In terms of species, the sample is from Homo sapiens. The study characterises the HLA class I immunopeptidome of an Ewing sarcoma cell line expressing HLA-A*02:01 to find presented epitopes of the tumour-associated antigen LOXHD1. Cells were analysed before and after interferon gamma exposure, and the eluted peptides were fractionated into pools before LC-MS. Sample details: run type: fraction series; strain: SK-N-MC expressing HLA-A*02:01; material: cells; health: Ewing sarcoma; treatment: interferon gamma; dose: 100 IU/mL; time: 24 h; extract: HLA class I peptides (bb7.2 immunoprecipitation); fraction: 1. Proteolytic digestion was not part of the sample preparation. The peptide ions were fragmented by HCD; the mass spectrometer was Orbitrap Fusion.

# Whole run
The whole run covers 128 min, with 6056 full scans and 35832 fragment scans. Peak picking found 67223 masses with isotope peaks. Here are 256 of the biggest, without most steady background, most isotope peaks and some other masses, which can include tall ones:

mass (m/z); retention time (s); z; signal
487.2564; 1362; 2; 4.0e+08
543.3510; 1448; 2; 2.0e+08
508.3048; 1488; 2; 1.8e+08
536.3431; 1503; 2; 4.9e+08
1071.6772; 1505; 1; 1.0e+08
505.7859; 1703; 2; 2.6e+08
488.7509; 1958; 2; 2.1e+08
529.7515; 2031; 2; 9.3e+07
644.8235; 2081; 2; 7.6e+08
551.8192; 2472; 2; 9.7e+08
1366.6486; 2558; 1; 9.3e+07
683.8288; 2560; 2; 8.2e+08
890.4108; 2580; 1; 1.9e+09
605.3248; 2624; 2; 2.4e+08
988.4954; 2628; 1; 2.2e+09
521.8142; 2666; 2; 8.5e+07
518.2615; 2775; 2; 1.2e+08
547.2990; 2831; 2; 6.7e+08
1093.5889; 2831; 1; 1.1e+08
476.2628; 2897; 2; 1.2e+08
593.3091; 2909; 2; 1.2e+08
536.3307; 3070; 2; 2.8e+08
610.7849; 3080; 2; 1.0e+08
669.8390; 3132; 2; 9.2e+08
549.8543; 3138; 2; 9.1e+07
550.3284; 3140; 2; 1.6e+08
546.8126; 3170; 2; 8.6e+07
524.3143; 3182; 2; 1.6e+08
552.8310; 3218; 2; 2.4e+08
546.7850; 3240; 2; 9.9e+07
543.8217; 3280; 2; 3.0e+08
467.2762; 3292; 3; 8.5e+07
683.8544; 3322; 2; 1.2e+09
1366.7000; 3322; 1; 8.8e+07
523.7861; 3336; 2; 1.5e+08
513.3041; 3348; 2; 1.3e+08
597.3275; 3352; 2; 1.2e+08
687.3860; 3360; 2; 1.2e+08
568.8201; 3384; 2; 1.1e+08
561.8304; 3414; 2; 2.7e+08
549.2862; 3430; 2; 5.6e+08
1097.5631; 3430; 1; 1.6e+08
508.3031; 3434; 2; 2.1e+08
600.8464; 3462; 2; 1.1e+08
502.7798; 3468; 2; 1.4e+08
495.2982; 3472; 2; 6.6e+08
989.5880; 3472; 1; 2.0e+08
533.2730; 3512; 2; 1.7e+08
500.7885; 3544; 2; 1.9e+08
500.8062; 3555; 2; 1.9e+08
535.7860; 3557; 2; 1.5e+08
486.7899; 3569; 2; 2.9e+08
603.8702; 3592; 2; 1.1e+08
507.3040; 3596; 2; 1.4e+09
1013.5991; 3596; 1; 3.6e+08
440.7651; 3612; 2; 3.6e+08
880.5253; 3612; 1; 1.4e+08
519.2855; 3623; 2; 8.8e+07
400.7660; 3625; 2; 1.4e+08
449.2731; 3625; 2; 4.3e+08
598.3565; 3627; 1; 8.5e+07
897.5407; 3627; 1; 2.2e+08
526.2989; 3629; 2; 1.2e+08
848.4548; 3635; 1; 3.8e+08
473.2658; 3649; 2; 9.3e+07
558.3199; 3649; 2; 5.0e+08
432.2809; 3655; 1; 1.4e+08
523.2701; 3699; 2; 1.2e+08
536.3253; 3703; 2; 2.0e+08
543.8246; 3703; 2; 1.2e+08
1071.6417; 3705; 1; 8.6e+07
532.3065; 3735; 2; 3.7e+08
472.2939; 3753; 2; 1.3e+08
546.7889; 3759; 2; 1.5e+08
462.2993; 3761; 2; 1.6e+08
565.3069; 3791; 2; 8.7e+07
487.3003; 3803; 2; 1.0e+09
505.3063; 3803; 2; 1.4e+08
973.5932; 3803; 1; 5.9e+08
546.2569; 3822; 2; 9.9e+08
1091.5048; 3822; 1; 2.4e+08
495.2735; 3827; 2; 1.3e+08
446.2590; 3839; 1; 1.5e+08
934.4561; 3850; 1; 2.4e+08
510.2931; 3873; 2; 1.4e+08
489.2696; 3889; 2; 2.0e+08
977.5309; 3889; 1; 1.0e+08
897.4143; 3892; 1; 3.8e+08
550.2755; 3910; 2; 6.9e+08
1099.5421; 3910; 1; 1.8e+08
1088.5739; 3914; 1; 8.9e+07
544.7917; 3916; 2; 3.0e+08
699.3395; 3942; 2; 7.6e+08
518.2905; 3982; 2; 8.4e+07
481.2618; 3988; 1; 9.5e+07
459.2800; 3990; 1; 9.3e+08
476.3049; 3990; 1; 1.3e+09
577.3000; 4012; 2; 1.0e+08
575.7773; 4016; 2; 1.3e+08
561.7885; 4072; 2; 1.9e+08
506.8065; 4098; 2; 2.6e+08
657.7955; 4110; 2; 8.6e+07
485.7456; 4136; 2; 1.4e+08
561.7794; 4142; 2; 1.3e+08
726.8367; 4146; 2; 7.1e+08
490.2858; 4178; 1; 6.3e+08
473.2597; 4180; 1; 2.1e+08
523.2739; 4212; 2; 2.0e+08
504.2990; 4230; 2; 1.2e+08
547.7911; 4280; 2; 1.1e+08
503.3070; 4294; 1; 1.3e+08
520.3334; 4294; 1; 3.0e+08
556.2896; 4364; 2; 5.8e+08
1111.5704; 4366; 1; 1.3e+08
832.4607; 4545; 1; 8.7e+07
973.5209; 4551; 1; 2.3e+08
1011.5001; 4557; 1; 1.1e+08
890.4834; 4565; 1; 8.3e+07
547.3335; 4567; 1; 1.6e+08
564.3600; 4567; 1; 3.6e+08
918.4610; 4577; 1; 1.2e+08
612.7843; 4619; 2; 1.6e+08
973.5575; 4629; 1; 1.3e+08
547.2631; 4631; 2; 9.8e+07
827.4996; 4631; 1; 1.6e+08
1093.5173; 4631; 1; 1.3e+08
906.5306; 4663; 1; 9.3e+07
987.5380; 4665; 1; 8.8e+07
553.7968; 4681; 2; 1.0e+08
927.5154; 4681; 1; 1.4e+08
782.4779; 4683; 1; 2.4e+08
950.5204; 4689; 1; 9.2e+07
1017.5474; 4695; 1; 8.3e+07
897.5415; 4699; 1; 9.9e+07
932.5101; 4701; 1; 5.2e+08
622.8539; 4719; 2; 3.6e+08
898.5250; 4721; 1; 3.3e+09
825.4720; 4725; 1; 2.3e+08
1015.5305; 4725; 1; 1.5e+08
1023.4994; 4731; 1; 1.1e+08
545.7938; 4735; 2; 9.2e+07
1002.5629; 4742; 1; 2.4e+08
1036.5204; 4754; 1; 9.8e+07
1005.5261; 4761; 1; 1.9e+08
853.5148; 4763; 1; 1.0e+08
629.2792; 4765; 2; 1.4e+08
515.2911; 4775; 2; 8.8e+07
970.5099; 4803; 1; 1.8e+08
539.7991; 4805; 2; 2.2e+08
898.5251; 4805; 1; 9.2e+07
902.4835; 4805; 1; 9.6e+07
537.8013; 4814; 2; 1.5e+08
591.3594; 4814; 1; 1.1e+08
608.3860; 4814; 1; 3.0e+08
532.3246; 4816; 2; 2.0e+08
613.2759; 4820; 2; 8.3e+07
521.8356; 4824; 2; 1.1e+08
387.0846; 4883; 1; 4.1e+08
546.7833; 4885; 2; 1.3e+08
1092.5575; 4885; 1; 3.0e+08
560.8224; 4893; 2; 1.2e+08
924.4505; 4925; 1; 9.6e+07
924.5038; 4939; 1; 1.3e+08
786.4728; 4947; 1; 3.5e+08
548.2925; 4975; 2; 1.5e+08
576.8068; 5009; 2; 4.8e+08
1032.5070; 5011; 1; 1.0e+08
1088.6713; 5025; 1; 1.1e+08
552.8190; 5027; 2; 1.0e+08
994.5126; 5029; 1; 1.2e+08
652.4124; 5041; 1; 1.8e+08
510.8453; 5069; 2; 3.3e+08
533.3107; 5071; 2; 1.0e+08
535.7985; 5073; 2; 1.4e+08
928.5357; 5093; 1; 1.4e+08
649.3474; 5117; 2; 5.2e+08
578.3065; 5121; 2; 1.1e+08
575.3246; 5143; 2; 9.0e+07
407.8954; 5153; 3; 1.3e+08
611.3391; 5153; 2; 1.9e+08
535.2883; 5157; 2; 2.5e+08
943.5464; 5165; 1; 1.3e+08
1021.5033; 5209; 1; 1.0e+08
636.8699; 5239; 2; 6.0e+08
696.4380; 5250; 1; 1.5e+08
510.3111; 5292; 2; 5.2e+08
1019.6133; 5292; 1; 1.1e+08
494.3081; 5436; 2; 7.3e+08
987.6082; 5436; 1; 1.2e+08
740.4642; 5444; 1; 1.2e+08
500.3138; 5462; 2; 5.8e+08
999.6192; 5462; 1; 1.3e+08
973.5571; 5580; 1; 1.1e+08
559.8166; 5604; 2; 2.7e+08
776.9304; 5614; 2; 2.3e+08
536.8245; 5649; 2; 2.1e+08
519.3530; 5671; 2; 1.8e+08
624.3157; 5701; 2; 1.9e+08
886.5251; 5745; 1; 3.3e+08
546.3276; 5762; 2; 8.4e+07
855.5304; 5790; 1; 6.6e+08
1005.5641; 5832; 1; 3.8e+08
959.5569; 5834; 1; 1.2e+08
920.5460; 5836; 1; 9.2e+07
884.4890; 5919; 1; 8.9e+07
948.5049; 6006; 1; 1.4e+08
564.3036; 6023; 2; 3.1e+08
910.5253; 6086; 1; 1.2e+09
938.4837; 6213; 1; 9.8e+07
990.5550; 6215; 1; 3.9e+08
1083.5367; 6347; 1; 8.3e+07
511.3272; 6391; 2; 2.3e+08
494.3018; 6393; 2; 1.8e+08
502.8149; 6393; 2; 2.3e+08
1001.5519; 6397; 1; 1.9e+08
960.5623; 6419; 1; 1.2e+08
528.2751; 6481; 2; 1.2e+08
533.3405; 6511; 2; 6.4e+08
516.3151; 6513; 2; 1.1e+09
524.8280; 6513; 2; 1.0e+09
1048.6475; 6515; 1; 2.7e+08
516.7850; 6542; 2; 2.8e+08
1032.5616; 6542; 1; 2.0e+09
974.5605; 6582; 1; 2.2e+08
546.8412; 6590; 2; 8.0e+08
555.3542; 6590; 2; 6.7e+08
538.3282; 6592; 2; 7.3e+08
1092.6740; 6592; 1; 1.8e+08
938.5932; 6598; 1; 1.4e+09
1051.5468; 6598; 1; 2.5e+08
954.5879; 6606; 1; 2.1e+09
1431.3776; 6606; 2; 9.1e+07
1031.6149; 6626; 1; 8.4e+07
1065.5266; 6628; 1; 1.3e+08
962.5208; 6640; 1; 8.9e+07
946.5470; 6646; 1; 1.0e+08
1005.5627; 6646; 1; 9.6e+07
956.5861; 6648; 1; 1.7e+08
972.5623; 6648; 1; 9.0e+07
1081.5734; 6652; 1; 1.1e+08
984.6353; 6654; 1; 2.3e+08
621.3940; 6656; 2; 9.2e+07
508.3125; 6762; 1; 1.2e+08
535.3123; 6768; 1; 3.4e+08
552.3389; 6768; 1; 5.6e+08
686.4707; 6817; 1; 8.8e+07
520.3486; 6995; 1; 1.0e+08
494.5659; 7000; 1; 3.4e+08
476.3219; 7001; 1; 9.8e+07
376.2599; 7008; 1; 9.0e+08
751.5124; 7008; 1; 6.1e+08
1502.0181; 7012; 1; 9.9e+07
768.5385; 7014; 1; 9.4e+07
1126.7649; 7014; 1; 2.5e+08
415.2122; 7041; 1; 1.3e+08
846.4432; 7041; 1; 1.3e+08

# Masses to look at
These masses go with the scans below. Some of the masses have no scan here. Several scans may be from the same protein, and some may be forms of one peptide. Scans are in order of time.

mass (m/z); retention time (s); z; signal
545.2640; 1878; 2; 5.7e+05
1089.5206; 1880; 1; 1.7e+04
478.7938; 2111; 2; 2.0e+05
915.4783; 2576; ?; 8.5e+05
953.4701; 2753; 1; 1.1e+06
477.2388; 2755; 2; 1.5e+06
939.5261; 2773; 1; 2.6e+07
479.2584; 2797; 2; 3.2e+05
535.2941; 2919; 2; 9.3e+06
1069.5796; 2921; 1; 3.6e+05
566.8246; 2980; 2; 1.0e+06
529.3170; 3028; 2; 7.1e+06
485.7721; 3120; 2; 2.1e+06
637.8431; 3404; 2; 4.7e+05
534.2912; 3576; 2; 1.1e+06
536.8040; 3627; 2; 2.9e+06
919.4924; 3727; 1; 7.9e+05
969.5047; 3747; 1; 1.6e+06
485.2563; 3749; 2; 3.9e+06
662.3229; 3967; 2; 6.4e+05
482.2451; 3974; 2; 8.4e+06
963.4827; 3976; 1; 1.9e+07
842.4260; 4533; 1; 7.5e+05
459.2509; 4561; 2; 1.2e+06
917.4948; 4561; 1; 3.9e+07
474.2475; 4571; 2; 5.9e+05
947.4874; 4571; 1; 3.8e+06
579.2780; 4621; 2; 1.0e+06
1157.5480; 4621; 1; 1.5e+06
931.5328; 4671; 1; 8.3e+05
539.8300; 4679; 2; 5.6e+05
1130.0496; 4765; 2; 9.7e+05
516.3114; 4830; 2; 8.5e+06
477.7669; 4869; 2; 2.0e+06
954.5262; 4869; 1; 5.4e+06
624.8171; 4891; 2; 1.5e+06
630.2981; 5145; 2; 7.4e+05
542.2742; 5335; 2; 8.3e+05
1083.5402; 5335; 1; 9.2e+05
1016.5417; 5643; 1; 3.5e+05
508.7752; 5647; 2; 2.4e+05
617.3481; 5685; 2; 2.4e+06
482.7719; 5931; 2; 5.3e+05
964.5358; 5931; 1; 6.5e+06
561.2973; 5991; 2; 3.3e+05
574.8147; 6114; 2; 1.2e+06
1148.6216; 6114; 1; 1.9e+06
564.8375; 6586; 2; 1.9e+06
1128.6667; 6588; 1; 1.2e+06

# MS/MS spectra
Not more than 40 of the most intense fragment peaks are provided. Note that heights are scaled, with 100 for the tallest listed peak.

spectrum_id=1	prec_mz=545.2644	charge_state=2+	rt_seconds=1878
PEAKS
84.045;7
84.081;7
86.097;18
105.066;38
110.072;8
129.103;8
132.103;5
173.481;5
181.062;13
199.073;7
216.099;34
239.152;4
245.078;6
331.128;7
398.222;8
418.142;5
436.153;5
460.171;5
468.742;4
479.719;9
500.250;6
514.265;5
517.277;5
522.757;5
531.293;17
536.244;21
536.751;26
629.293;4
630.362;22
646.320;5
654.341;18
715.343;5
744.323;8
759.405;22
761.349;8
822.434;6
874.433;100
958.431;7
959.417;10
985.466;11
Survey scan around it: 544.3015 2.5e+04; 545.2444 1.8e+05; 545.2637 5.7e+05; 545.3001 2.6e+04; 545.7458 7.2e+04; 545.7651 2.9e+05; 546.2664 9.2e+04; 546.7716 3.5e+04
Leading candidate: SQDEVRENI
Conf.: 99%
Peak annotations:
mz,ion
84.045,imm(E-H2O)
86.097,imm(L/I)
132.103,y(1)
199.073,b(2)-NH3
216.099,b(2)
245.078,internal-DE
331.128,b(3)
460.171,b(4)
479.719,b(8)²⁺
500.250,internal-DEVR
514.265,y(4)-NH3
531.293,y(4)
536.751,precursor-NH3²⁺
630.362,y(5)
715.343,b(6)
759.405,y(6)
874.433,y(7)
958.431,b(8)
985.466,y(8)-NH3

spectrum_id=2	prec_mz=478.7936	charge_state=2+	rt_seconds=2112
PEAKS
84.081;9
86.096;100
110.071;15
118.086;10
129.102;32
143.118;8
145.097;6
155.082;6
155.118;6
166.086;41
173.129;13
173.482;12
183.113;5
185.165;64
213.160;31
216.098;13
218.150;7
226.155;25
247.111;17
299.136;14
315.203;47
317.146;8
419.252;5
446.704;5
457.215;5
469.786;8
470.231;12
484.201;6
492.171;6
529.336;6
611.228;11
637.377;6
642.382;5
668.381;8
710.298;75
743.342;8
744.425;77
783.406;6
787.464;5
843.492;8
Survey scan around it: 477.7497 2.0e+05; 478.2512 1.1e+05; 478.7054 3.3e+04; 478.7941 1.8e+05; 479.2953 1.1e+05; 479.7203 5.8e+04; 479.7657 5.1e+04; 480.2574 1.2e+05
Leading candidate: IVSQTIPKA
Conf.: 99%
Peak annotations:
mz,ion
84.081,imm(K-NH3)
86.096,imm(L/I)
185.165,a(2)
213.160,b(2)
216.098,internal-SQ
218.150,y(2)
226.155,internal-PK
299.136,internal-SQT-H2O
315.203,y(3)
317.146,internal-SQT
469.786,precursor-H2O²⁺
529.336,y(5)
642.382,b(6)
744.425,y(7)
843.492,y(8)

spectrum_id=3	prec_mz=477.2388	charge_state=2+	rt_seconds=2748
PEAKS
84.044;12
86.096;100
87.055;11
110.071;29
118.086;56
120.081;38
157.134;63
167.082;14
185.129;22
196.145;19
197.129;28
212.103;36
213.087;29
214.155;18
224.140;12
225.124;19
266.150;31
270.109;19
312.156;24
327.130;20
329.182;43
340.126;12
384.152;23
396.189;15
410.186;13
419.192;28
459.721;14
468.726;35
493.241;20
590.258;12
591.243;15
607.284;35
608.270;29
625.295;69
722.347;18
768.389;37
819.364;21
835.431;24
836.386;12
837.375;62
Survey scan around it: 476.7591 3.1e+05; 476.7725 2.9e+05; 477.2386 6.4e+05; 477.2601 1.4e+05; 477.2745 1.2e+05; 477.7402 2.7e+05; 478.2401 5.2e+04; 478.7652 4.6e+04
Leading candidate: QLGPDNPNV
Conf.: 90%
Peak annotations:
mz,ion
84.044,imm(Q-NH3)
86.096,imm(L/I)
87.055,imm(N)
118.086,y(1)
212.103,internal-NP
213.087,internal-PD
214.155,a(2)
224.140,b(2)-H2O
225.124,b(2)-NH3
270.109,internal-GPD
312.156,y(3)-NH3
327.130,internal-PDN
329.182,y(3)
384.152,internal-GPDN
468.726,precursor-NH3²⁺
493.241,b(5)-H2O
607.284,b(6)-H2O
608.270,b(6)-NH3
625.295,b(6)
722.347,b(7)
819.364,b(8)-NH3
836.386,b(8)

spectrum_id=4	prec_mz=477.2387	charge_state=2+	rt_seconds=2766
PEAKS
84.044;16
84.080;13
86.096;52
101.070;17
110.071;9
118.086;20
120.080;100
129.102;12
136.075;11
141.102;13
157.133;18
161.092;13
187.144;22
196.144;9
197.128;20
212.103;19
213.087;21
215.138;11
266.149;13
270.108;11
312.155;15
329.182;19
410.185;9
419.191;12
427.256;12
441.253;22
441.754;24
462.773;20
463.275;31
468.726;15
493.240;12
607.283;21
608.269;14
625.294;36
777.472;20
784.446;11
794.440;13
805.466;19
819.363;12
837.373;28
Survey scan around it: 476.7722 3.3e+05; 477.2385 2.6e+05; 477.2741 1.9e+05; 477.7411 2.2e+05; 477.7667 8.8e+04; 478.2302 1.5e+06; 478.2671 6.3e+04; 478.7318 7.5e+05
Same precursor as scan 3 and at about the same time. The peaks in common include that scan's b(6), y(1) and y(3).
Leading candidate: QLGPDNPNV
Conf.: 90%
Peak annotations:
mz,ion
84.044,imm(Q-NH3)
86.096,imm(L/I)
101.070,a(1)
118.086,y(1)
270.108,internal-GPD
312.155,y(3)-NH3
329.182,y(3)
468.726,precursor-NH3²⁺
493.240,b(5)-H2O
607.283,b(6)-H2O
608.269,b(6)-NH3
625.294,b(6)
819.363,b(8)-NH3

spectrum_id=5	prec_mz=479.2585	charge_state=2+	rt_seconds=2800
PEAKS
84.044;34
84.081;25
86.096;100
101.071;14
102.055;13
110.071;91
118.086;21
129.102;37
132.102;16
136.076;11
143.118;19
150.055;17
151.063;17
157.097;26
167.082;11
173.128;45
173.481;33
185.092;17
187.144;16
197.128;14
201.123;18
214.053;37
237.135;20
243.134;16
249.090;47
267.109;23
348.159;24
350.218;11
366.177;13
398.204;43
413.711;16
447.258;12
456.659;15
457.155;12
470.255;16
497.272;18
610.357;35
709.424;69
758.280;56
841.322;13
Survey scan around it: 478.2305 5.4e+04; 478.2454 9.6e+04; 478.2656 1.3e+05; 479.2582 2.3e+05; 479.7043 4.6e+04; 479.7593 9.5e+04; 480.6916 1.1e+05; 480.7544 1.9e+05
Leading candidate: TM(+15.99)VIVHEI
Conf.: 95%
Peak annotations:
mz,ion
84.044,imm(E-H2O)
86.096,imm(L/I)
102.055,imm(E)
110.071,imm(H)
132.102,y(1)
185.092,b(2)-CH4SO
237.135,internal-VH
243.134,y(2)-H2O
249.090,b(2)
267.109,internal-HE
348.159,b(3)
350.218,internal-IVH
366.177,internal-VHE
398.204,y(3)
413.711,b(7)²⁺
447.258,precursor-CH4SO²⁺
470.255,precursor-H2O²⁺
497.272,y(4)
610.357,y(5)
709.424,y(6)

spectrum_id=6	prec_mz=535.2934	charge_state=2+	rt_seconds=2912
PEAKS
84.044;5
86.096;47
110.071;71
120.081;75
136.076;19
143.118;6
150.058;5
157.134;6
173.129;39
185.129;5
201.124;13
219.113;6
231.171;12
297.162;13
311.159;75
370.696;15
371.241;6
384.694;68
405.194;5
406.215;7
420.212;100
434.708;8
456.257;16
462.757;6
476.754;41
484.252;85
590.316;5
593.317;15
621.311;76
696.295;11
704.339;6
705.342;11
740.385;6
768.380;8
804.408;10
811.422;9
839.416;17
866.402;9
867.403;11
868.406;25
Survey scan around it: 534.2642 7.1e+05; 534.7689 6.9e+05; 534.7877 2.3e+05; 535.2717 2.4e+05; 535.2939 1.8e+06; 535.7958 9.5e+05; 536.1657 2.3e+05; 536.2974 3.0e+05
Leading candidate: RTPEHFALV
Conf.: 99%
Peak annotations:
mz,ion
84.044,imm(E-H2O)
86.096,imm(L/I)
110.071,imm(H)
120.081,imm(F)
157.134,internal-AL-CO
185.129,internal-AL
219.113,internal-FA
231.171,y(2)
311.159,b(5)²⁺
384.694,b(6)²⁺
420.212,b(7)²⁺
456.257,a(4)
476.754,b(8)²⁺
484.252,b(4)
593.317,a(5)
621.311,b(5)
740.385,a(6)
768.380,b(6)
811.422,a(7)
839.416,b(7)

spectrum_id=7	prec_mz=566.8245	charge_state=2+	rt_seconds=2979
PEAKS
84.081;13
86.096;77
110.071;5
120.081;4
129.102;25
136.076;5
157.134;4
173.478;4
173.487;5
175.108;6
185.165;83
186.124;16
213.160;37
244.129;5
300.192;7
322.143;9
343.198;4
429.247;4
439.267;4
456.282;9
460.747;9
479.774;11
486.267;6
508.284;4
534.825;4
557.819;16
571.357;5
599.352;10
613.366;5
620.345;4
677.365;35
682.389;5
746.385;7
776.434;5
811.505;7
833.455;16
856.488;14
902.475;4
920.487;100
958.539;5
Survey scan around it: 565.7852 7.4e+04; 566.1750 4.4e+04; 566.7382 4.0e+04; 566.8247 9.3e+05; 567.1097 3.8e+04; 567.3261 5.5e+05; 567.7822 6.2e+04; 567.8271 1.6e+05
Leading candidate: VISGVGKGIM(+15.99)GV
Conf.: 99%
Peak annotations:
mz,ion
84.081,imm(K-NH3)
86.096,imm(L/I)
175.108,y(2)
185.165,a(2)
186.124,internal-GK
213.160,b(2)
244.129,internal-SGV
300.192,b(3)
322.143,y(3)
456.282,b(5)
460.747,y(10)²⁺
479.774,b(10)²⁺
508.284,b(11)²⁺
534.825,precursor-CH4SO²⁺
557.819,precursor-H2O²⁺
613.366,y(7)-CH4SO
620.345,y(6)
677.365,y(7)
776.434,y(8)
811.505,b(9)
833.455,y(9)
856.488,y(10)-CH4SO
902.475,y(10)-H2O
920.487,y(10)
958.539,b(10)

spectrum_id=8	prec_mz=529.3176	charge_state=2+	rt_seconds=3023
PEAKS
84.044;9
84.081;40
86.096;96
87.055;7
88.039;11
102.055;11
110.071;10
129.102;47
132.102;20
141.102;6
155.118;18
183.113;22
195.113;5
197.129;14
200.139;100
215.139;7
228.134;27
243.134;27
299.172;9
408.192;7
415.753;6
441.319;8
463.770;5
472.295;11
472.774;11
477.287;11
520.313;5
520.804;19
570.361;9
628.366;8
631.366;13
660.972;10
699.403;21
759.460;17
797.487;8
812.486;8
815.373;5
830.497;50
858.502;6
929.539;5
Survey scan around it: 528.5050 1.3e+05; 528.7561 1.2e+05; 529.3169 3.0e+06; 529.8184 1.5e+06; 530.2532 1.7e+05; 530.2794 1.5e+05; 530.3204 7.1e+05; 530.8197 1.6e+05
Leading candidate: NLAKKLEEI
Conf.: 99%
Peak annotations:
mz,ion
84.044,imm(E-H2O)
84.081,imm(K-NH3)
86.096,imm(L/I)
87.055,a(1)
102.055,imm(E)
132.102,y(1)
200.139,a(2)
228.134,b(2)
243.134,y(2)-H2O
299.172,b(3)
415.753,y(7)²⁺
441.319,internal-LAKK
463.770,b(8)²⁺
472.295,y(8)²⁺
520.313,precursor-H2O²⁺
520.804,precursor-NH3²⁺
631.366,y(5)
759.460,y(6)
797.487,b(7)
812.486,y(7)-H2O
830.497,y(7)

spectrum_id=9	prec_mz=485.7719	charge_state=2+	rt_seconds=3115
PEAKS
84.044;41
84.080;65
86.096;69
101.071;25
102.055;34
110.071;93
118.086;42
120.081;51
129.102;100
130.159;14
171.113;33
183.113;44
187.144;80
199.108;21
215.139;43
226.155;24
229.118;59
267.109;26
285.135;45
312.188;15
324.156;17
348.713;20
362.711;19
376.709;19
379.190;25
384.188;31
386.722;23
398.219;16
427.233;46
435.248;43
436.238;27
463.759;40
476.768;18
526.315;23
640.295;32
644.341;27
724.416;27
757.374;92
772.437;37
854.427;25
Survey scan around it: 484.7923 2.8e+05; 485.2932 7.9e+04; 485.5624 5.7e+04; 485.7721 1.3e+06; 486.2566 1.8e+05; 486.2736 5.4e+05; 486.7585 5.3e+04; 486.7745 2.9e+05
Leading candidate: TPKLFHEV
Conf.: 99%
Peak annotations:
mz,ion
84.044,imm(E-H2O)
84.080,imm(K-NH3)
86.096,imm(L/I)
102.055,imm(E)
110.071,imm(H)
118.086,y(1)
120.081,imm(F)
171.113,a(2)
199.108,b(2)
226.155,internal-PK
229.118,y(2)-H2O
267.109,internal-HE
285.135,internal-FH
362.711,b(6)²⁺
384.188,y(3)
386.722,y(6)²⁺
398.219,internal-LFH
427.233,b(7)²⁺
435.248,y(7)²⁺
476.768,precursor-H2O²⁺
526.315,internal-KLFH
644.341,y(5)
724.416,b(6)
772.437,y(6)

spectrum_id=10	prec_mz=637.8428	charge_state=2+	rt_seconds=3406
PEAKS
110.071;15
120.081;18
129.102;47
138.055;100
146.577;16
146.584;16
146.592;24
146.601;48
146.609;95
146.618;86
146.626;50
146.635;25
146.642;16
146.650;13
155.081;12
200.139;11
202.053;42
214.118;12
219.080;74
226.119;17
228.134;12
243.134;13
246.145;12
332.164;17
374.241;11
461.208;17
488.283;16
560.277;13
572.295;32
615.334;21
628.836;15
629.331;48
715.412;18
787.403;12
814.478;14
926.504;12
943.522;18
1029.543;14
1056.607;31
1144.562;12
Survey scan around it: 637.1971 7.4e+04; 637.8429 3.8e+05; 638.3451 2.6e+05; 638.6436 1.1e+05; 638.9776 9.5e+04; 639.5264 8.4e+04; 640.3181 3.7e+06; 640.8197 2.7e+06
Leading candidate: AM(+15.99)IEVNINKNL
Conf.: 99%
Peak annotations:
mz,ion
155.081,b(2)-CH4SO
219.080,b(2)
228.134,y(2)-H2O
246.145,y(2)
332.164,b(3)
374.241,y(3)
461.208,b(4)
488.283,y(4)
560.277,b(5)
572.295,b(10)²⁺
628.836,precursor-H2O²⁺
629.331,precursor-NH3²⁺
715.412,y(6)
787.403,b(7)
814.478,y(7)
926.504,y(8)-NH3
943.522,y(8)
1029.543,b(9)
1056.607,y(9)

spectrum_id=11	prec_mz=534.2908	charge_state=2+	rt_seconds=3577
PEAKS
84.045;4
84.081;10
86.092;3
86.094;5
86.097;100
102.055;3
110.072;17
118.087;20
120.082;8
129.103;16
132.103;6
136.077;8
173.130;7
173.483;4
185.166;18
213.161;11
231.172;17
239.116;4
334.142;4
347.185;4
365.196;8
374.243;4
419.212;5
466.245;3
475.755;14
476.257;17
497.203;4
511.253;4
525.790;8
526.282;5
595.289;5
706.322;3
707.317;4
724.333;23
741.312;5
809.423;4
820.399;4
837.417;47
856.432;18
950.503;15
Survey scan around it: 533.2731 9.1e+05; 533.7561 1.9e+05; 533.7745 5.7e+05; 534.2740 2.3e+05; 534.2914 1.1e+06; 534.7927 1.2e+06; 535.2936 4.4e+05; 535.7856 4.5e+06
Leading candidate: NLHTEEILV
Conf.: 99%
Peak annotations:
mz,ion
84.045,imm(E-H2O)
86.097,imm(L/I)
102.055,imm(E)
110.072,imm(H)
118.087,y(1)
213.161,y(2)-H2O
231.172,y(2)
239.116,internal-HT
347.185,b(3)-H2O
365.196,b(3)
419.212,b(7)²⁺
466.245,b(4)
475.755,b(8)²⁺
476.257,b(8)²⁺ isotope
497.203,internal-HTEE
595.289,b(5)
706.322,b(6)-H2O
724.333,b(6)
809.423,a(7)
837.417,b(7)
950.503,b(8)

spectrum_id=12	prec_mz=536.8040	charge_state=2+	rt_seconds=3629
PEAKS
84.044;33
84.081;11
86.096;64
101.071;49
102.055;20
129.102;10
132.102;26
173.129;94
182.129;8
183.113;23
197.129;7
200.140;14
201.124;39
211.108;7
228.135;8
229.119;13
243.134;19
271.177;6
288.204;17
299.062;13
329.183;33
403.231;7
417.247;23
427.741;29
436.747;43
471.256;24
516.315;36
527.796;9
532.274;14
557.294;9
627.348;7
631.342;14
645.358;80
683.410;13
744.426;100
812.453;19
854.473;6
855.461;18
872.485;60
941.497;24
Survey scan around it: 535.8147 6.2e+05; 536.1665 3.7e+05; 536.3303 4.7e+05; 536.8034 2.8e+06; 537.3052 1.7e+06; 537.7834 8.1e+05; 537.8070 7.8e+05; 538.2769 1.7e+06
Leading candidate: SLQVEVERL
Conf.: 99%
Peak annotations:
mz,ion
84.044,imm(E-H2O)
86.096,imm(L/I)
101.071,imm(Q)
102.055,imm(E)
132.102,y(1)
173.129,a(2)
183.113,b(2)-H2O
200.140,internal-QV-CO
201.124,b(2)
211.108,internal-VE-H2O
228.135,internal-QV
229.119,internal-VE
271.177,y(2)-NH3
288.204,y(2)
329.183,b(3)
417.247,y(3)
427.741,y(7)-H2O²⁺
436.747,y(7)²⁺
471.256,b(8)²⁺
516.315,y(4)
527.796,precursor-H2O²⁺
557.294,b(5)
627.348,y(5)-H2O
645.358,y(5)
744.426,y(6)
854.473,y(7)-H2O
855.461,y(7)-NH3
872.485,y(7)

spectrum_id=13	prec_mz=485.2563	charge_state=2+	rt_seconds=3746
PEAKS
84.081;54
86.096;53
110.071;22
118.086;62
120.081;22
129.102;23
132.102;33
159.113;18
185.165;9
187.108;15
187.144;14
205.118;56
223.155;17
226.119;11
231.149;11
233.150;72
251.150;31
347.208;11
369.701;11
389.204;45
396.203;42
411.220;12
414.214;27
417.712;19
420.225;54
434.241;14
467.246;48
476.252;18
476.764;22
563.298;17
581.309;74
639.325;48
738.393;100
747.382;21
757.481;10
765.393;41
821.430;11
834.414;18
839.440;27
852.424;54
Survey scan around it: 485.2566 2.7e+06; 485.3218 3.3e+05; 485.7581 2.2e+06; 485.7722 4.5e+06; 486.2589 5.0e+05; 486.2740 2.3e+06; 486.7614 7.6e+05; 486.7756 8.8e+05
Leading candidate: KAFSFPSSV
Conf.: 99%
Peak annotations:
mz,ion
84.081,imm(K-NH3)
118.086,y(1)
120.081,imm(F)
187.108,y(2)-H2O
205.118,y(2)
347.208,b(3)
389.204,y(4)
417.712,b(8)-H2O²⁺
434.241,b(4)
476.252,precursor-H2O²⁺
563.298,b(5)-H2O
581.309,b(5)
747.382,b(7)-H2O
765.393,b(7)
834.414,b(8)-H2O
852.424,b(8)
Probably mixed in: HLYPGAVTI (2+), giving y(1) 132.102, y(2) 233.150, b(2) 251.150, b(3) 414.214, b(6) 639.325, b(7) 738.393, b(8) 839.440

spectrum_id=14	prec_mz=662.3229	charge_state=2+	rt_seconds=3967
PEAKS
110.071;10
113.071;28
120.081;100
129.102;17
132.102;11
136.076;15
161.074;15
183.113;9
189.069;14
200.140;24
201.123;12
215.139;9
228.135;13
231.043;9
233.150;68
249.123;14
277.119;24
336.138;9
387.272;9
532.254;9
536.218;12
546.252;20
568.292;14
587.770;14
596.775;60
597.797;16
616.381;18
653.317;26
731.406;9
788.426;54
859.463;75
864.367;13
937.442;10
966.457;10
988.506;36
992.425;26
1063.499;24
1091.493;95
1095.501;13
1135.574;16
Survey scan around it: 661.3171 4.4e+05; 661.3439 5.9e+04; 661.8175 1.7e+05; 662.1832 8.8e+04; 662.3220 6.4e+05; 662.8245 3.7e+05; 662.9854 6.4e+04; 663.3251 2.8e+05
Leading candidate: GMFEAGDRQVTL
Conf.: 99%
Peak annotations:
mz,ion
120.081,imm(F)
132.102,y(1)
161.074,a(2)
183.113,internal-VT-H2O
189.069,b(2)
200.140,internal-QV-CO
201.123,internal-VT
215.139,y(2)-H2O
228.135,internal-QV
233.150,y(2)
249.123,internal-FE-CO
277.119,internal-FE
336.138,b(3)
536.218,b(5)
546.252,b(10)²⁺
568.292,y(10)²⁺
587.770,b(11)-H2O²⁺
596.775,b(11)²⁺
616.381,y(5)
653.317,precursor-H2O²⁺
731.406,y(6)
788.426,y(7)
859.463,y(8)
864.367,b(8)
988.506,y(9)
992.425,b(9)
1063.499,a(10)
1091.493,b(10)
1135.574,y(10)

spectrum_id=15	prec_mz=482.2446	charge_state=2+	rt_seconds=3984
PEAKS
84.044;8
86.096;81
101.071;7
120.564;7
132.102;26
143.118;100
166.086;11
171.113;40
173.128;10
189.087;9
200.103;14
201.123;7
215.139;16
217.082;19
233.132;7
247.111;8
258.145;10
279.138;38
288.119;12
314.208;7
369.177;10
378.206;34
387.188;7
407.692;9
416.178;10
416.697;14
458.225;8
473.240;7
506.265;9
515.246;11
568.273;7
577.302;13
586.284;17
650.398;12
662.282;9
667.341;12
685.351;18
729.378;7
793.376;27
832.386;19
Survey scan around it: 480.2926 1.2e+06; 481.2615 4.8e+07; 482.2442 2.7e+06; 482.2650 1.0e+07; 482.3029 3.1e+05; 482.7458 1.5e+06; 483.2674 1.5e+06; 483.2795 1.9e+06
Leading candidate: GLSEAQVM(+15.99)L
Conf.: 99%
Peak annotations:
mz,ion
84.044,imm(E-H2O)
86.096,imm(L/I)
101.071,imm(Q)
132.102,y(1)
143.118,a(2)
171.113,b(2)
173.128,internal-LS-CO
189.087,internal-SE-CO
200.103,internal-AQ
201.123,internal-LS
215.139,y(2)-CH4SO
217.082,internal-SE
247.111,internal-VM(+15.99)
258.145,b(3)
279.138,y(2)
288.119,internal-SEA
314.208,y(3)-CH4SO
369.177,b(4)-H2O
378.206,y(3)
387.188,b(4)
416.178,internal-SEAQ
458.225,b(5)
473.240,precursor-H2O²⁺
506.265,y(4)
568.273,b(6)-H2O
577.302,y(5)
586.284,b(6)
667.341,b(7)-H2O
685.351,b(7)
729.378,y(7)-CH4SO
793.376,y(7)
832.386,b(8)

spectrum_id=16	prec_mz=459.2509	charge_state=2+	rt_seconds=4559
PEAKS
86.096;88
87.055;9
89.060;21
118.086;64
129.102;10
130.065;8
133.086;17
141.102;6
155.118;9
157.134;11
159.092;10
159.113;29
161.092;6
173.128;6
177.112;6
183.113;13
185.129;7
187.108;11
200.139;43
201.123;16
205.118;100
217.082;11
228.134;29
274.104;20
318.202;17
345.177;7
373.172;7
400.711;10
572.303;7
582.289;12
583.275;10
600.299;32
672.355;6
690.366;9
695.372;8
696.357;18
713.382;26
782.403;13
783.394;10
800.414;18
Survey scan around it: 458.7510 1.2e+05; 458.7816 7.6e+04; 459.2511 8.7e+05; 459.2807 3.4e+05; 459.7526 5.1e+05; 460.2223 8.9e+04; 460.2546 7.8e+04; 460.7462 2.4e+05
Leading candidate: NLSEGVLSV
Conf.: 95%
Peak annotations:
mz,ion
86.096,imm(L/I)
87.055,a(1)
118.086,y(1)
173.128,internal-LS-CO
183.113,internal-LS-H2O
187.108,y(2)-H2O
200.139,a(2)
201.123,internal-LS
205.118,y(2)
217.082,internal-SE
228.134,b(2)
274.104,internal-SEG
318.202,y(3)
373.172,internal-SEGV
572.303,a(6)
582.289,b(6)-H2O
583.275,b(6)-NH3
600.299,b(6)
672.355,y(7)-H2O
690.366,y(7)
695.372,b(7)-H2O
696.357,b(7)-NH3
713.382,b(7)
782.403,b(8)-H2O
783.394,b(8)-NH3
800.414,b(8)

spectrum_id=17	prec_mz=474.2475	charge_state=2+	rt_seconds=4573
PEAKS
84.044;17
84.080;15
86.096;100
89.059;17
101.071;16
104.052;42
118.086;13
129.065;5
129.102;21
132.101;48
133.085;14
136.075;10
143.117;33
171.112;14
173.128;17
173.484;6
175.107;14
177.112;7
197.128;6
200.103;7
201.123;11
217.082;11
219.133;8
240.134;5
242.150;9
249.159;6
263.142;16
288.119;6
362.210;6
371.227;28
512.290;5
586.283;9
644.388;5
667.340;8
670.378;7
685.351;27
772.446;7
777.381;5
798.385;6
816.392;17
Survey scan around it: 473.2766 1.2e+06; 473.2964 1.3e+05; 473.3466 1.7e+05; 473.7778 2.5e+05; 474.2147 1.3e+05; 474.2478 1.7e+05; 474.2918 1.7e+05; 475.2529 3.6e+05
Relative to scan 15, the neutral mass is about 15.99 Da lighter. The peaks in common include that scan's b(2), b(6), b(7) and y(1). Shifted by that mass: scan 15's b(8) to 816.392, y(2) to 263.142, y(3) to 362.210, y(7) to 777.381.
Leading candidate: GLSEAQVML
Conf.: 99%
Peak annotations:
mz,ion
84.044,imm(E-H2O)
86.096,imm(L/I)
101.071,imm(Q)
104.052,imm(M)
132.101,y(1)
143.117,a(2)
171.112,b(2)
173.128,internal-LS-CO
200.103,internal-AQ
201.123,internal-LS
217.082,internal-SE
240.134,b(3)-H2O
263.142,y(2)
288.119,internal-SEA
362.210,y(3)
586.283,b(6)
667.340,b(7)-H2O
685.351,b(7)
777.381,y(7)
798.385,b(8)-H2O
816.392,b(8)

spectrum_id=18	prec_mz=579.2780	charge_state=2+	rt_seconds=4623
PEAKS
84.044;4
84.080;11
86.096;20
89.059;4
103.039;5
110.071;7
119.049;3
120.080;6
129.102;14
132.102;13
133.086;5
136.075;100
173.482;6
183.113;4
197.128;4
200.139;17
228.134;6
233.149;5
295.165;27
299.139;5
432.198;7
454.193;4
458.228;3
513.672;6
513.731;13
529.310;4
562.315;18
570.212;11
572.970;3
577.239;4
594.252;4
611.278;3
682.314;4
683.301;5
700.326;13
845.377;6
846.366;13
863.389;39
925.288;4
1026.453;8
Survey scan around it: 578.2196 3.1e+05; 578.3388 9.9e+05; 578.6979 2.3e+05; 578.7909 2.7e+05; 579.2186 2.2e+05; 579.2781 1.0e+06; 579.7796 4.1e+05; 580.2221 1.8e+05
Leading candidate: QLNDSAAYYL
Conf.: 90%
Peak annotations:
mz,ion
84.044,imm(Q-NH3)
86.096,imm(L/I)
132.102,y(1)
136.075,imm(Y)
200.139,internal-LN-CO
228.134,internal-LN
295.165,y(2)
454.193,b(4)-NH3
458.228,y(3)
611.278,b(6)-H2O
682.314,b(7)-H2O
683.301,b(7)-NH3
700.326,b(7)
845.377,b(8)-H2O
846.366,b(8)-NH3
863.389,b(8)
1026.453,b(9)

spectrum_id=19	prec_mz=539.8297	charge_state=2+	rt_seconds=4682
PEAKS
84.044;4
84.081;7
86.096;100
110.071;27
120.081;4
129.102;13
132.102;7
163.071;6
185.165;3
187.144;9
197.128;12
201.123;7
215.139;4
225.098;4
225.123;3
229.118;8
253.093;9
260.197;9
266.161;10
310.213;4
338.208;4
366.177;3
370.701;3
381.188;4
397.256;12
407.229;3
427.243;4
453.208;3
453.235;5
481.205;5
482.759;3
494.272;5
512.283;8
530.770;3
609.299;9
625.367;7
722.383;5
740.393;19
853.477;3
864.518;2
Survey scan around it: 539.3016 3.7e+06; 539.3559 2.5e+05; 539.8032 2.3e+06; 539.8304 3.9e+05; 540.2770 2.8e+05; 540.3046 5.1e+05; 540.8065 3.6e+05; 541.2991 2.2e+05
Leading candidate: TILSQYIKI
Conf.: 55%
Peak annotations:
mz,ion
84.044,imm(Q-NH3)
84.081,imm(K-NH3)
86.096,imm(L/I)
132.102,y(1)
187.144,a(2)
197.128,b(2)-H2O
201.123,internal-LS
215.139,b(2)
260.197,y(2)
310.213,b(3)-H2O
864.518,y(7)

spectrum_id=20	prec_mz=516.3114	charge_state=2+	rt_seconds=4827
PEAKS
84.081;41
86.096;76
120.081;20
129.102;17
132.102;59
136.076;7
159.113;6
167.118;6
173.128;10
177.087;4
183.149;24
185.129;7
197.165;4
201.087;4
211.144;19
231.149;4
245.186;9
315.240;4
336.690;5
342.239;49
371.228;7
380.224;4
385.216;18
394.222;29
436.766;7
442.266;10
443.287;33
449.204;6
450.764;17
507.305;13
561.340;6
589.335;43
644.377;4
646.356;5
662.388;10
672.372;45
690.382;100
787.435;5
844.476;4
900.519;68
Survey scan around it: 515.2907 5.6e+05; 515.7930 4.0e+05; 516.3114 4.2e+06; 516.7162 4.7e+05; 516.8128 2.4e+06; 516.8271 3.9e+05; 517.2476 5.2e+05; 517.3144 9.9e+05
Leading candidate: KIEAFTPLL
Conf.: 99%
Peak annotations:
mz,ion
84.081,imm(K-NH3)
86.096,imm(L/I)
120.081,imm(F)
132.102,y(1)
183.149,internal-PL-CO
201.087,internal-EA
211.144,internal-PL
245.186,y(2)
336.690,b(6)-H2O²⁺
342.239,y(3)
371.228,b(3)
385.216,b(7)-H2O²⁺
394.222,b(7)²⁺
442.266,b(4)
443.287,y(4)
449.204,internal-EAFT
450.764,b(8)²⁺
507.305,precursor-H2O²⁺
561.340,a(5)
589.335,b(5)
662.388,a(6)
672.372,b(6)-H2O
690.382,b(6)
787.435,b(7)
900.519,b(8)

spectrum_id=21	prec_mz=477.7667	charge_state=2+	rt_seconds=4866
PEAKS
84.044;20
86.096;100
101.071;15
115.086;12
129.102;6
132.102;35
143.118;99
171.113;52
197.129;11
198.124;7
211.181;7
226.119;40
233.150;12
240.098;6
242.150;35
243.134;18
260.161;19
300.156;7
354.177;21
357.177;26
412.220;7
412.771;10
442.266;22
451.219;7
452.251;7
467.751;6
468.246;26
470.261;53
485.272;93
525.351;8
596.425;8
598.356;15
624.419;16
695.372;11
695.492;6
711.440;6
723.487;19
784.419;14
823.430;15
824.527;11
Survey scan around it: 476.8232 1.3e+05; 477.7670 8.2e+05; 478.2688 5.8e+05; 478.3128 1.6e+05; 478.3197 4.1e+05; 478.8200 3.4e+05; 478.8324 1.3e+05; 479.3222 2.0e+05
Leading candidate: GLADLPQQL
Conf.: 99%
Peak annotations:
mz,ion
84.044,imm(Q-NH3)
86.096,imm(L/I)
101.071,imm(Q)
132.102,y(1)
143.118,a(2)
171.113,b(2)
198.124,internal-PQ-CO
226.119,internal-PQ
242.150,b(3)
243.134,y(2)-NH3
260.161,y(2)
300.156,internal-LAD
354.177,internal-PQQ
357.177,b(4)
442.266,a(5)
452.251,b(5)-H2O
468.246,y(4)-NH3
470.261,b(5)
485.272,y(4)
598.356,y(5)
695.372,b(7)
784.419,y(7)
823.430,b(8)

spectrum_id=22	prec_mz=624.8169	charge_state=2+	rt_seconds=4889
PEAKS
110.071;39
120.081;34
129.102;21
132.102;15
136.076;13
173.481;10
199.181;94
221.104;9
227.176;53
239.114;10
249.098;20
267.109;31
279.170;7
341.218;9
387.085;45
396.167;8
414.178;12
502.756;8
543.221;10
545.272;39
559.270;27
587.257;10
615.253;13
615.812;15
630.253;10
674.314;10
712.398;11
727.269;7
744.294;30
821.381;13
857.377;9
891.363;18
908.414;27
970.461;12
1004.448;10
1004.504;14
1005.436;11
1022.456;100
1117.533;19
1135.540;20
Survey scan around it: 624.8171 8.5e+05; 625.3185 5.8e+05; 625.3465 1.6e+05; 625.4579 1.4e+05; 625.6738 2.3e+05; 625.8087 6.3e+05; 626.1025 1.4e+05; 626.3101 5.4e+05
Leading candidate: ILNSFEHEFL
Conf.: 99%
Peak annotations:
mz,ion
110.071,imm(H)
120.081,imm(F)
132.102,y(1)
199.181,a(2)
227.176,b(2)
239.114,internal-EH-CO
249.098,internal-EH-H2O
267.109,internal-EH
279.170,y(2)
341.218,b(3)
396.167,internal-FEH-H2O
414.178,internal-FEH
543.221,internal-FEHE
545.272,y(4)
559.270,b(9)²⁺
615.812,precursor-H2O²⁺
674.314,y(5)
821.381,y(6)
908.414,y(7)
970.461,b(8)
1004.448,y(8)-H2O
1005.436,y(8)-NH3
1022.456,y(8)
1117.533,b(9)
1135.540,y(9)

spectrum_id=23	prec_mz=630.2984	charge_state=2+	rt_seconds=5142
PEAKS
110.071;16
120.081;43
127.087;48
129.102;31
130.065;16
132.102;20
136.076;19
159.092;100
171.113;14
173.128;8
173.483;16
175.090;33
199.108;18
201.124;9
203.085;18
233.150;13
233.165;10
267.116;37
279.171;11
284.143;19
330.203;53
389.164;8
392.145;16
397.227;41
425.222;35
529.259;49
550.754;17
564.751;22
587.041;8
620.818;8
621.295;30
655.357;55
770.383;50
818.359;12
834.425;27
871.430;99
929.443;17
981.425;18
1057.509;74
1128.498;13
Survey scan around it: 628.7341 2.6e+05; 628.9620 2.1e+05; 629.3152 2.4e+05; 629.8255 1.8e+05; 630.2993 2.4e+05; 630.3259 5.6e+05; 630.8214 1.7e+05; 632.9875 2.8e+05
Leading candidate: AMWTDGRYFL
Conf.: 99%
Peak annotations:
mz,ion
120.081,imm(F)
132.102,y(1)
136.076,imm(Y)
159.092,imm(W)
175.090,a(2)
203.085,b(2)
279.171,y(2)
389.164,b(3)
529.259,y(8)²⁺
564.751,b(9)²⁺
621.295,precursor-H2O²⁺
655.357,y(5)
770.383,y(6)
818.359,b(7)
871.430,y(7)
981.425,b(8)
1057.509,y(8)
1128.498,b(9)

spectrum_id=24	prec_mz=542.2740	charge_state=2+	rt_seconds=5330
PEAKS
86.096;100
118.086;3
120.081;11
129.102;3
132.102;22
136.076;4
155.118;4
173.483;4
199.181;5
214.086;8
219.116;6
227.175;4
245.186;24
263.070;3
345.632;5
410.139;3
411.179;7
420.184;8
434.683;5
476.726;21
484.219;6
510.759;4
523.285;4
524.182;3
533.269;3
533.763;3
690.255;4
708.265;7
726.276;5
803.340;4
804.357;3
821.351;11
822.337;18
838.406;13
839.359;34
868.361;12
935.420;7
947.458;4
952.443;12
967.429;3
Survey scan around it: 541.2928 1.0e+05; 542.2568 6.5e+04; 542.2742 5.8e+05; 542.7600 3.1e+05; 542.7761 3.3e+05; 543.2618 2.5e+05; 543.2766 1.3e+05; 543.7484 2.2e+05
Leading candidate: FM(+15.99)DNTTLLI
Conf.: 99%
Peak annotations:
mz,ion
86.096,imm(L/I)
120.081,imm(F)
132.102,y(1)
227.175,y(2)-H2O
245.186,y(2)
263.070,internal-M(+15.99)D
410.139,b(3)
524.182,b(4)
533.269,precursor-H2O²⁺
533.763,precursor-NH3²⁺
708.265,b(6)-H2O
726.276,b(6)
821.351,b(7)-H2O
822.337,b(7)-NH3
839.359,b(7)
935.420,b(8)-NH3
952.443,b(8)

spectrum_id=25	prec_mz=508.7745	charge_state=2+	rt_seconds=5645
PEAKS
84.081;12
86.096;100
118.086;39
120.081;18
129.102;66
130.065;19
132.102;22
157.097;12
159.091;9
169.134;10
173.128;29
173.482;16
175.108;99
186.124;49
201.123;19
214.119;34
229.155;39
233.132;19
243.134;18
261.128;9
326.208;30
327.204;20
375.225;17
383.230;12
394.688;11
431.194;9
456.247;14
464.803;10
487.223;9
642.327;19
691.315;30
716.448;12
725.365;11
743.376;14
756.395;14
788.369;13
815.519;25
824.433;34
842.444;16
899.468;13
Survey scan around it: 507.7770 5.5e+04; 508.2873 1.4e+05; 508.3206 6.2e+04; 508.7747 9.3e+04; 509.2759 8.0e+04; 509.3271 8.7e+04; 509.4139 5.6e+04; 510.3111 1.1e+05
Leading candidate: NVIEWTVGV
Conf.: 99%
Peak annotations:
mz,ion
86.096,imm(L/I)
118.086,y(1)
157.097,y(2)-H2O
159.091,imm(W)
173.128,internal-TV-CO
175.108,y(2)
186.124,a(2)
201.123,internal-TV
214.119,b(2)
243.134,internal-IE
327.204,b(3)
375.225,y(4)
456.247,b(4)
642.327,b(5)
725.365,b(6)-H2O
743.376,b(6)
824.433,b(7)-H2O
842.444,b(7)
899.468,b(8)

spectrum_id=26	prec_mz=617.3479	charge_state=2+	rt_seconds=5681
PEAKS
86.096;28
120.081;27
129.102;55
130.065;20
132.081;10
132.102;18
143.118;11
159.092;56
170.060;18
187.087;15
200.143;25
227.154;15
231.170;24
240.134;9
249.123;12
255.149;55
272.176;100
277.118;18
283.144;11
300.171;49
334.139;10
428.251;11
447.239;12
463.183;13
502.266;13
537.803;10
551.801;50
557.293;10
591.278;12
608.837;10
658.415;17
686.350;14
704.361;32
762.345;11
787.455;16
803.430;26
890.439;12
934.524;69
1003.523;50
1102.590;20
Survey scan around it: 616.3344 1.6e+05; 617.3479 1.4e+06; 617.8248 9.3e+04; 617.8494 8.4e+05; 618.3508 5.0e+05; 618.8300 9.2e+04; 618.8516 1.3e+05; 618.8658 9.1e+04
Leading candidate: WLFEGEKIVL
Conf.: 99%
Peak annotations:
mz,ion
86.096,imm(L/I)
120.081,imm(F)
132.102,y(1)
159.092,imm(W)
231.170,y(2)
249.123,internal-FE-CO
272.176,a(2)
277.118,internal-FE
300.171,b(2)
334.139,internal-FEG
428.251,internal-GEKI
447.239,b(3)
463.183,internal-FEGE
502.266,b(8)²⁺
551.801,b(9)²⁺
608.837,precursor-NH3²⁺
658.415,y(6)
762.345,b(6)
787.455,y(7)
890.439,b(7)
934.524,y(8)
1003.523,b(8)
1102.590,b(9)

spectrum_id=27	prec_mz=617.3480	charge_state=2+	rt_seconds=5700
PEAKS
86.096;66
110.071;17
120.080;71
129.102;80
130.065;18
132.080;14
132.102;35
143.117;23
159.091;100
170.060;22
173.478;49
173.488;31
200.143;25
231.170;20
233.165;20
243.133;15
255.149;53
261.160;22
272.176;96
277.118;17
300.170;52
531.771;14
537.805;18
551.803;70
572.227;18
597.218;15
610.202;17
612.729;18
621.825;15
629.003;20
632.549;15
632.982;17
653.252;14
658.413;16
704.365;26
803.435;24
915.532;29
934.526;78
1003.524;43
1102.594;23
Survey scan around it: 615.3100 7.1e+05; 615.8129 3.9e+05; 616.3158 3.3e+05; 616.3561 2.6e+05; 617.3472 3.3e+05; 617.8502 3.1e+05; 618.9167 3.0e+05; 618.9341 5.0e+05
Same precursor as scan 26 and at about the same time. The peaks in common include scan 26's b(2), b(8), b(9), b(9)²⁺, y(1), y(2), y(6) and y(8).
Leading candidate: WLFEGEKIVL
Conf.: 90%
Peak annotations:
mz,ion
86.096,imm(L/I)
120.080,imm(F)
132.102,y(1)
159.091,imm(W)
231.170,y(2)
233.165,internal-LF-CO
261.160,internal-LF
272.176,a(2)
277.118,internal-FE
300.170,b(2)
551.803,b(9)²⁺
658.413,y(6)
934.526,y(8)
1003.524,b(8)
1102.594,b(9)

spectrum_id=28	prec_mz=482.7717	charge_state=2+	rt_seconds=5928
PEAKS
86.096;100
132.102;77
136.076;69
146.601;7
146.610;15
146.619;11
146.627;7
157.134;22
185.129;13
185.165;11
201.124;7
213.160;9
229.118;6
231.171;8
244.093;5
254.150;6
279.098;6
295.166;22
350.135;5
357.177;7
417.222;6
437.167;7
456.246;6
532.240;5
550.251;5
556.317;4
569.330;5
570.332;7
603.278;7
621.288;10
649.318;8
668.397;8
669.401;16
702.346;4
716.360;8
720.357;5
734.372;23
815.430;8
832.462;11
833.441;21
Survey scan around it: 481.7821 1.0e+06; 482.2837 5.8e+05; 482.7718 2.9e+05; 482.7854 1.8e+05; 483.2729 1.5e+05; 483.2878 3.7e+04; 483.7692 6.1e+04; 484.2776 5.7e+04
Leading candidate: ALSAYDLVL
Conf.: 99%
Peak annotations:
mz,ion
86.096,imm(L/I)
132.102,y(1)
136.076,imm(Y)
157.134,a(2)
185.129,b(2)
201.124,internal-LS
213.160,y(2)-H2O
229.118,internal-DL
231.171,y(2)
254.150,b(3)-H2O
279.098,internal-YD
350.135,internal-AYD
437.167,internal-SAYD
603.278,b(6)-H2O
621.288,b(6)
716.360,b(7)-H2O
734.372,b(7)
815.430,b(8)-H2O
833.441,b(8)

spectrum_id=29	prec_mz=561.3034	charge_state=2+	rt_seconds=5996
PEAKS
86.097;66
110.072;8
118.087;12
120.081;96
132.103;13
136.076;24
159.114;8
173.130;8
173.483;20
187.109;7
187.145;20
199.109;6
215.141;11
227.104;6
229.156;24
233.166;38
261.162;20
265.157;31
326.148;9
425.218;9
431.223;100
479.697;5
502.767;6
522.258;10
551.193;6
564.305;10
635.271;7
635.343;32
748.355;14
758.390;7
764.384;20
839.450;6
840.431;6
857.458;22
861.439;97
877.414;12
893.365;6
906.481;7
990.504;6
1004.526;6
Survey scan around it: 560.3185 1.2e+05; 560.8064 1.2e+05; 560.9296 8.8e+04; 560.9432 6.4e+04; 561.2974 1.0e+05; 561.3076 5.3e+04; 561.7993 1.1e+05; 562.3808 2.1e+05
Leading candidate: SVFPNNVVFV
Conf.: 99%
Peak annotations:
mz,ion
118.087,y(1)
120.081,imm(F)
159.114,a(2)
187.109,b(2)
265.157,y(2)
326.148,internal-PNN
425.218,internal-PNNV
758.390,b(7)
839.450,b(8)-H2O
840.431,b(8)-NH3
857.458,b(8)
1004.526,b(9)

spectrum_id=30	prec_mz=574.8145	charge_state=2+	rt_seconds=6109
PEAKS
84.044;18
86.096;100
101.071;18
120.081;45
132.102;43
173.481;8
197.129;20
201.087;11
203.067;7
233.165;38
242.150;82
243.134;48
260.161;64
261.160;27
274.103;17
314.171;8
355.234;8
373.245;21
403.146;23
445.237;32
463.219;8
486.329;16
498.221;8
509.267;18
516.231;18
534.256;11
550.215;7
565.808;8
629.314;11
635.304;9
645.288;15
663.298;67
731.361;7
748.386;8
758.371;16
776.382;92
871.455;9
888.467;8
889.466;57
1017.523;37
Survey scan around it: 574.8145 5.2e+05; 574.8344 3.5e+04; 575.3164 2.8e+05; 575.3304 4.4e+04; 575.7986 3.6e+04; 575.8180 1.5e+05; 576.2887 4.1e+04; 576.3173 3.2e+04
Leading candidate: FLSDAEIIQL
Conf.: 99%
Peak annotations:
mz,ion
84.044,imm(E-H2O)
86.096,imm(L/I)
101.071,imm(Q)
120.081,imm(F)
132.102,y(1)
201.087,internal-AE
203.067,internal-SD
233.165,a(2)
242.150,y(2)-H2O
243.134,y(2)-NH3
260.161,y(2)
261.160,b(2)
274.103,internal-SDA
314.171,internal-AEI
355.234,y(3)-H2O
373.245,y(3)
403.146,internal-SDAE
463.219,b(4)
486.329,y(4)
534.256,b(5)
565.808,precursor-H2O²⁺
635.304,a(6)
645.288,b(6)-H2O
663.298,b(6)
748.386,a(7)
758.371,b(7)-H2O
776.382,b(7)
871.455,b(8)-H2O
888.467,y(8)
889.466,b(8)
1017.523,b(9)

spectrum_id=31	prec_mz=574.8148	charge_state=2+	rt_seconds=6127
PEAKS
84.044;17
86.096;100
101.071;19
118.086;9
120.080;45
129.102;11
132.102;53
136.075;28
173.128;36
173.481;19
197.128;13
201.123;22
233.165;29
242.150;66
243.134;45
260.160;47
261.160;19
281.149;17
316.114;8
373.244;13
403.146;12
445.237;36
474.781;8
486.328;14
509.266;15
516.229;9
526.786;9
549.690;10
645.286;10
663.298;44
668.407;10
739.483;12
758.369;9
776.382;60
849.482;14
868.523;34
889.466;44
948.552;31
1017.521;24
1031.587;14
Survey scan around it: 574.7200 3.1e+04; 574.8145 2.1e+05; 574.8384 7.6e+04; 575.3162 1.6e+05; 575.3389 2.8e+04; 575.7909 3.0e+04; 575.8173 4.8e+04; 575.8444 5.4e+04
Same precursor as scan 30 and at about the same time. Shared peaks include scan 30's b(6), b(7), b(8), b(9), y(1), y(2), y(3) and y(4).
Leading candidate: FLSDAEIIQL
Conf.: 99%
Peak annotations:
mz,ion
84.044,imm(E-H2O)
86.096,imm(L/I)
101.071,imm(Q)
120.080,imm(F)
132.102,y(1)
173.128,internal-LS-CO
201.123,internal-LS
233.165,a(2)
242.150,y(2)-H2O
243.134,y(2)-NH3
260.160,y(2)
261.160,b(2)
316.114,internal-DAE
373.244,y(3)
403.146,internal-SDAE
486.328,y(4)
645.286,b(6)-H2O
663.298,b(6)
758.369,b(7)-H2O
776.382,b(7)
889.466,b(8)
1017.521,b(9)

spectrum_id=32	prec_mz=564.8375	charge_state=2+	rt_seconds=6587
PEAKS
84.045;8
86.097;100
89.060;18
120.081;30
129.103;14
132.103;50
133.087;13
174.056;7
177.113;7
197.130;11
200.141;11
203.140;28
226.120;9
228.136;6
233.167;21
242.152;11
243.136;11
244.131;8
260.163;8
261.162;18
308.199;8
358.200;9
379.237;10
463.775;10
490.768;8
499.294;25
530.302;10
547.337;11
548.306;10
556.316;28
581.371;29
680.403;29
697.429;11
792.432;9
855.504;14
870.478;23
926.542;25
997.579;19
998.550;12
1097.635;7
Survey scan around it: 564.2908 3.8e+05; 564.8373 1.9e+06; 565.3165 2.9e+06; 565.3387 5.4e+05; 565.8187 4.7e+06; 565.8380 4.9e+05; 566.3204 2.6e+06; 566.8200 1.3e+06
Leading candidate: FLLSSPPLAAL
Conf.: 99%
Peak annotations:
mz,ion
86.097,imm(L/I)
120.081,imm(F)
132.103,y(1)
203.140,y(2)
233.167,a(2)
261.162,b(2)
308.199,internal-PPL
379.237,internal-PPLA
530.302,b(5)-H2O
581.371,y(6)
855.504,b(8)
926.542,b(9)
997.579,b(10)

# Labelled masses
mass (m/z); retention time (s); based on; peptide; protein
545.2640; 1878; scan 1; SQDEVRENI; HMGCR
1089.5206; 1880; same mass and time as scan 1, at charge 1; SQDEVRENI; HMGCR
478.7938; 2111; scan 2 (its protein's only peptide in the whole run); IVSQTIPKA; CCDC91 (rests on one peptide)
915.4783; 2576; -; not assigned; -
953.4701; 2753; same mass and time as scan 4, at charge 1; QLGPDNPNV; KLC4
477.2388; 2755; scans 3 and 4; QLGPDNPNV; KLC4
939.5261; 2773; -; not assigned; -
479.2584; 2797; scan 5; TM(+15.99)VIVHEI; TRHDE
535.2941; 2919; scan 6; RTPEHFALV; AFF1
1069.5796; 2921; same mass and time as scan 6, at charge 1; RTPEHFALV; AFF1
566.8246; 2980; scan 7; VISGVGKGIM(+15.99)GV; VPS13B
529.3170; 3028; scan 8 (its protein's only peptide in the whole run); NLAKKLEEI; STMP1 (rests on one peptide)
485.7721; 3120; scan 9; TPKLFHEV; NOC2L
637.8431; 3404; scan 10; AM(+15.99)IEVNINKNL; HMGCR
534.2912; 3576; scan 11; NLHTEEILV; VPS13B
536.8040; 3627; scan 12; SLQVEVERL; NEK9
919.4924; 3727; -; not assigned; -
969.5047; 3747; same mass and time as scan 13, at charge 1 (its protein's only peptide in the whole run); KAFSFPSSV; ZNF878 (rests on one peptide)
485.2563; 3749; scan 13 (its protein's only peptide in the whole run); KAFSFPSSV; ZNF878 (rests on one peptide)
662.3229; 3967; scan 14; GMFEAGDRQVTL; KLHDC4
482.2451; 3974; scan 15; GLSEAQVM(+15.99)L; KLC4
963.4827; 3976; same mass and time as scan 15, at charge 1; GLSEAQVM(+15.99)L; KLC4
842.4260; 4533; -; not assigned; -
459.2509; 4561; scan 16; NLSEGVLSV; EXT2
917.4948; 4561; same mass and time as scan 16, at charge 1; NLSEGVLSV; EXT2
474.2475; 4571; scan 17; GLSEAQVML; KLC4
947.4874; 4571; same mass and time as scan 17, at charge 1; GLSEAQVML; KLC4
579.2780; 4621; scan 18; QLNDSAAYYL; GNAI2 (or a close relative)
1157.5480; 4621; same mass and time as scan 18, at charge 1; QLNDSAAYYL; GNAI2 (or a close relative)
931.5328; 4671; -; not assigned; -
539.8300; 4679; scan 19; TILSQYIKI (uncertain); -
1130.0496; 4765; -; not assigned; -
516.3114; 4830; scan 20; KIEAFTPLL; POLA2
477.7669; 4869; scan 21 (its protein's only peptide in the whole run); GLADLPQQL; GRWD1 (rests on one peptide)
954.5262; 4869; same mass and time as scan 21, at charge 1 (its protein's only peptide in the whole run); GLADLPQQL; GRWD1 (rests on one peptide)
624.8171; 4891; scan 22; ILNSFEHEFL; POLA2
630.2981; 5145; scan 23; AMWTDGRYFL; XPNPEP1
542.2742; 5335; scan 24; FM(+15.99)DNTTLLI; NEK9
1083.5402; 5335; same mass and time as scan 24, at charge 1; FM(+15.99)DNTTLLI; NEK9
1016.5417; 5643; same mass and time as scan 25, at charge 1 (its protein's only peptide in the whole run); NVIEWTVGV; BTN2A1 (rests on one peptide)
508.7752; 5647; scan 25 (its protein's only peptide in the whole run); NVIEWTVGV; BTN2A1 (rests on one peptide)
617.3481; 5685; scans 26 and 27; WLFEGEKIVL; VPS13B
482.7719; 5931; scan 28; ALSAYDLVL; GNAI2
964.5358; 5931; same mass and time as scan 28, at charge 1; ALSAYDLVL; GNAI2
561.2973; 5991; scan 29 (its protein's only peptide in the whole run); SVFPNNVVFV; MEPCE (rests on one peptide)
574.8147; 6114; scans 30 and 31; FLSDAEIIQL; HMGCR
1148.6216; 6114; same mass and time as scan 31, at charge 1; FLSDAEIIQL; HMGCR
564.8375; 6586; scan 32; FLLSSPPLAAL; NKX6-1
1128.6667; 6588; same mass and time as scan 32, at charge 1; FLLSSPPLAAL; NKX6-1

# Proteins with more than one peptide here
- Scans 1, 10, 30 and 31: 3 peptides of 3-hydroxy-3-methylglutaryl-coenzyme A reductase (HMGCR, P04035). These scans cover residues 149-157, 461-470 and 727-737 of its 888 residues.
- Scans 3, 4, 15 and 17: 2 peptides of Kinesin light chain 4 (KLC4, Q9NSK0). These scans cover residues 81-89 and 370-378 of its 619 residues.
- Scans 7, 11, 26 and 27: 3 peptides of Intermembrane lipid transfer protein VPS13B (VPS13B, Q7Z7G8). These scans cover residues 1713-1721, 3000-3009 and 3794-3805 of its 4022 residues.
- Scans 12 and 24: 2 peptides of Serine/threonine-protein kinase Nek9 (NEK9, Q8TD19). These scans cover residues 118-126 and 894-902 of its 979 residues.
- Scans 18 and 28: 2 peptides of Guanine nucleotide-binding protein G(i) subunit alpha-2 (GNAI2, P04899). These scans cover residues 148-157 and 227-235 of its 355 residues. 1 of the peptides could also come from a close relative.
- Scans 20 and 22: 2 peptides of DNA polymerase alpha subunit B (POLA2, Q14181). These scans cover residues 61-70 and 236-244 of its 598 residues.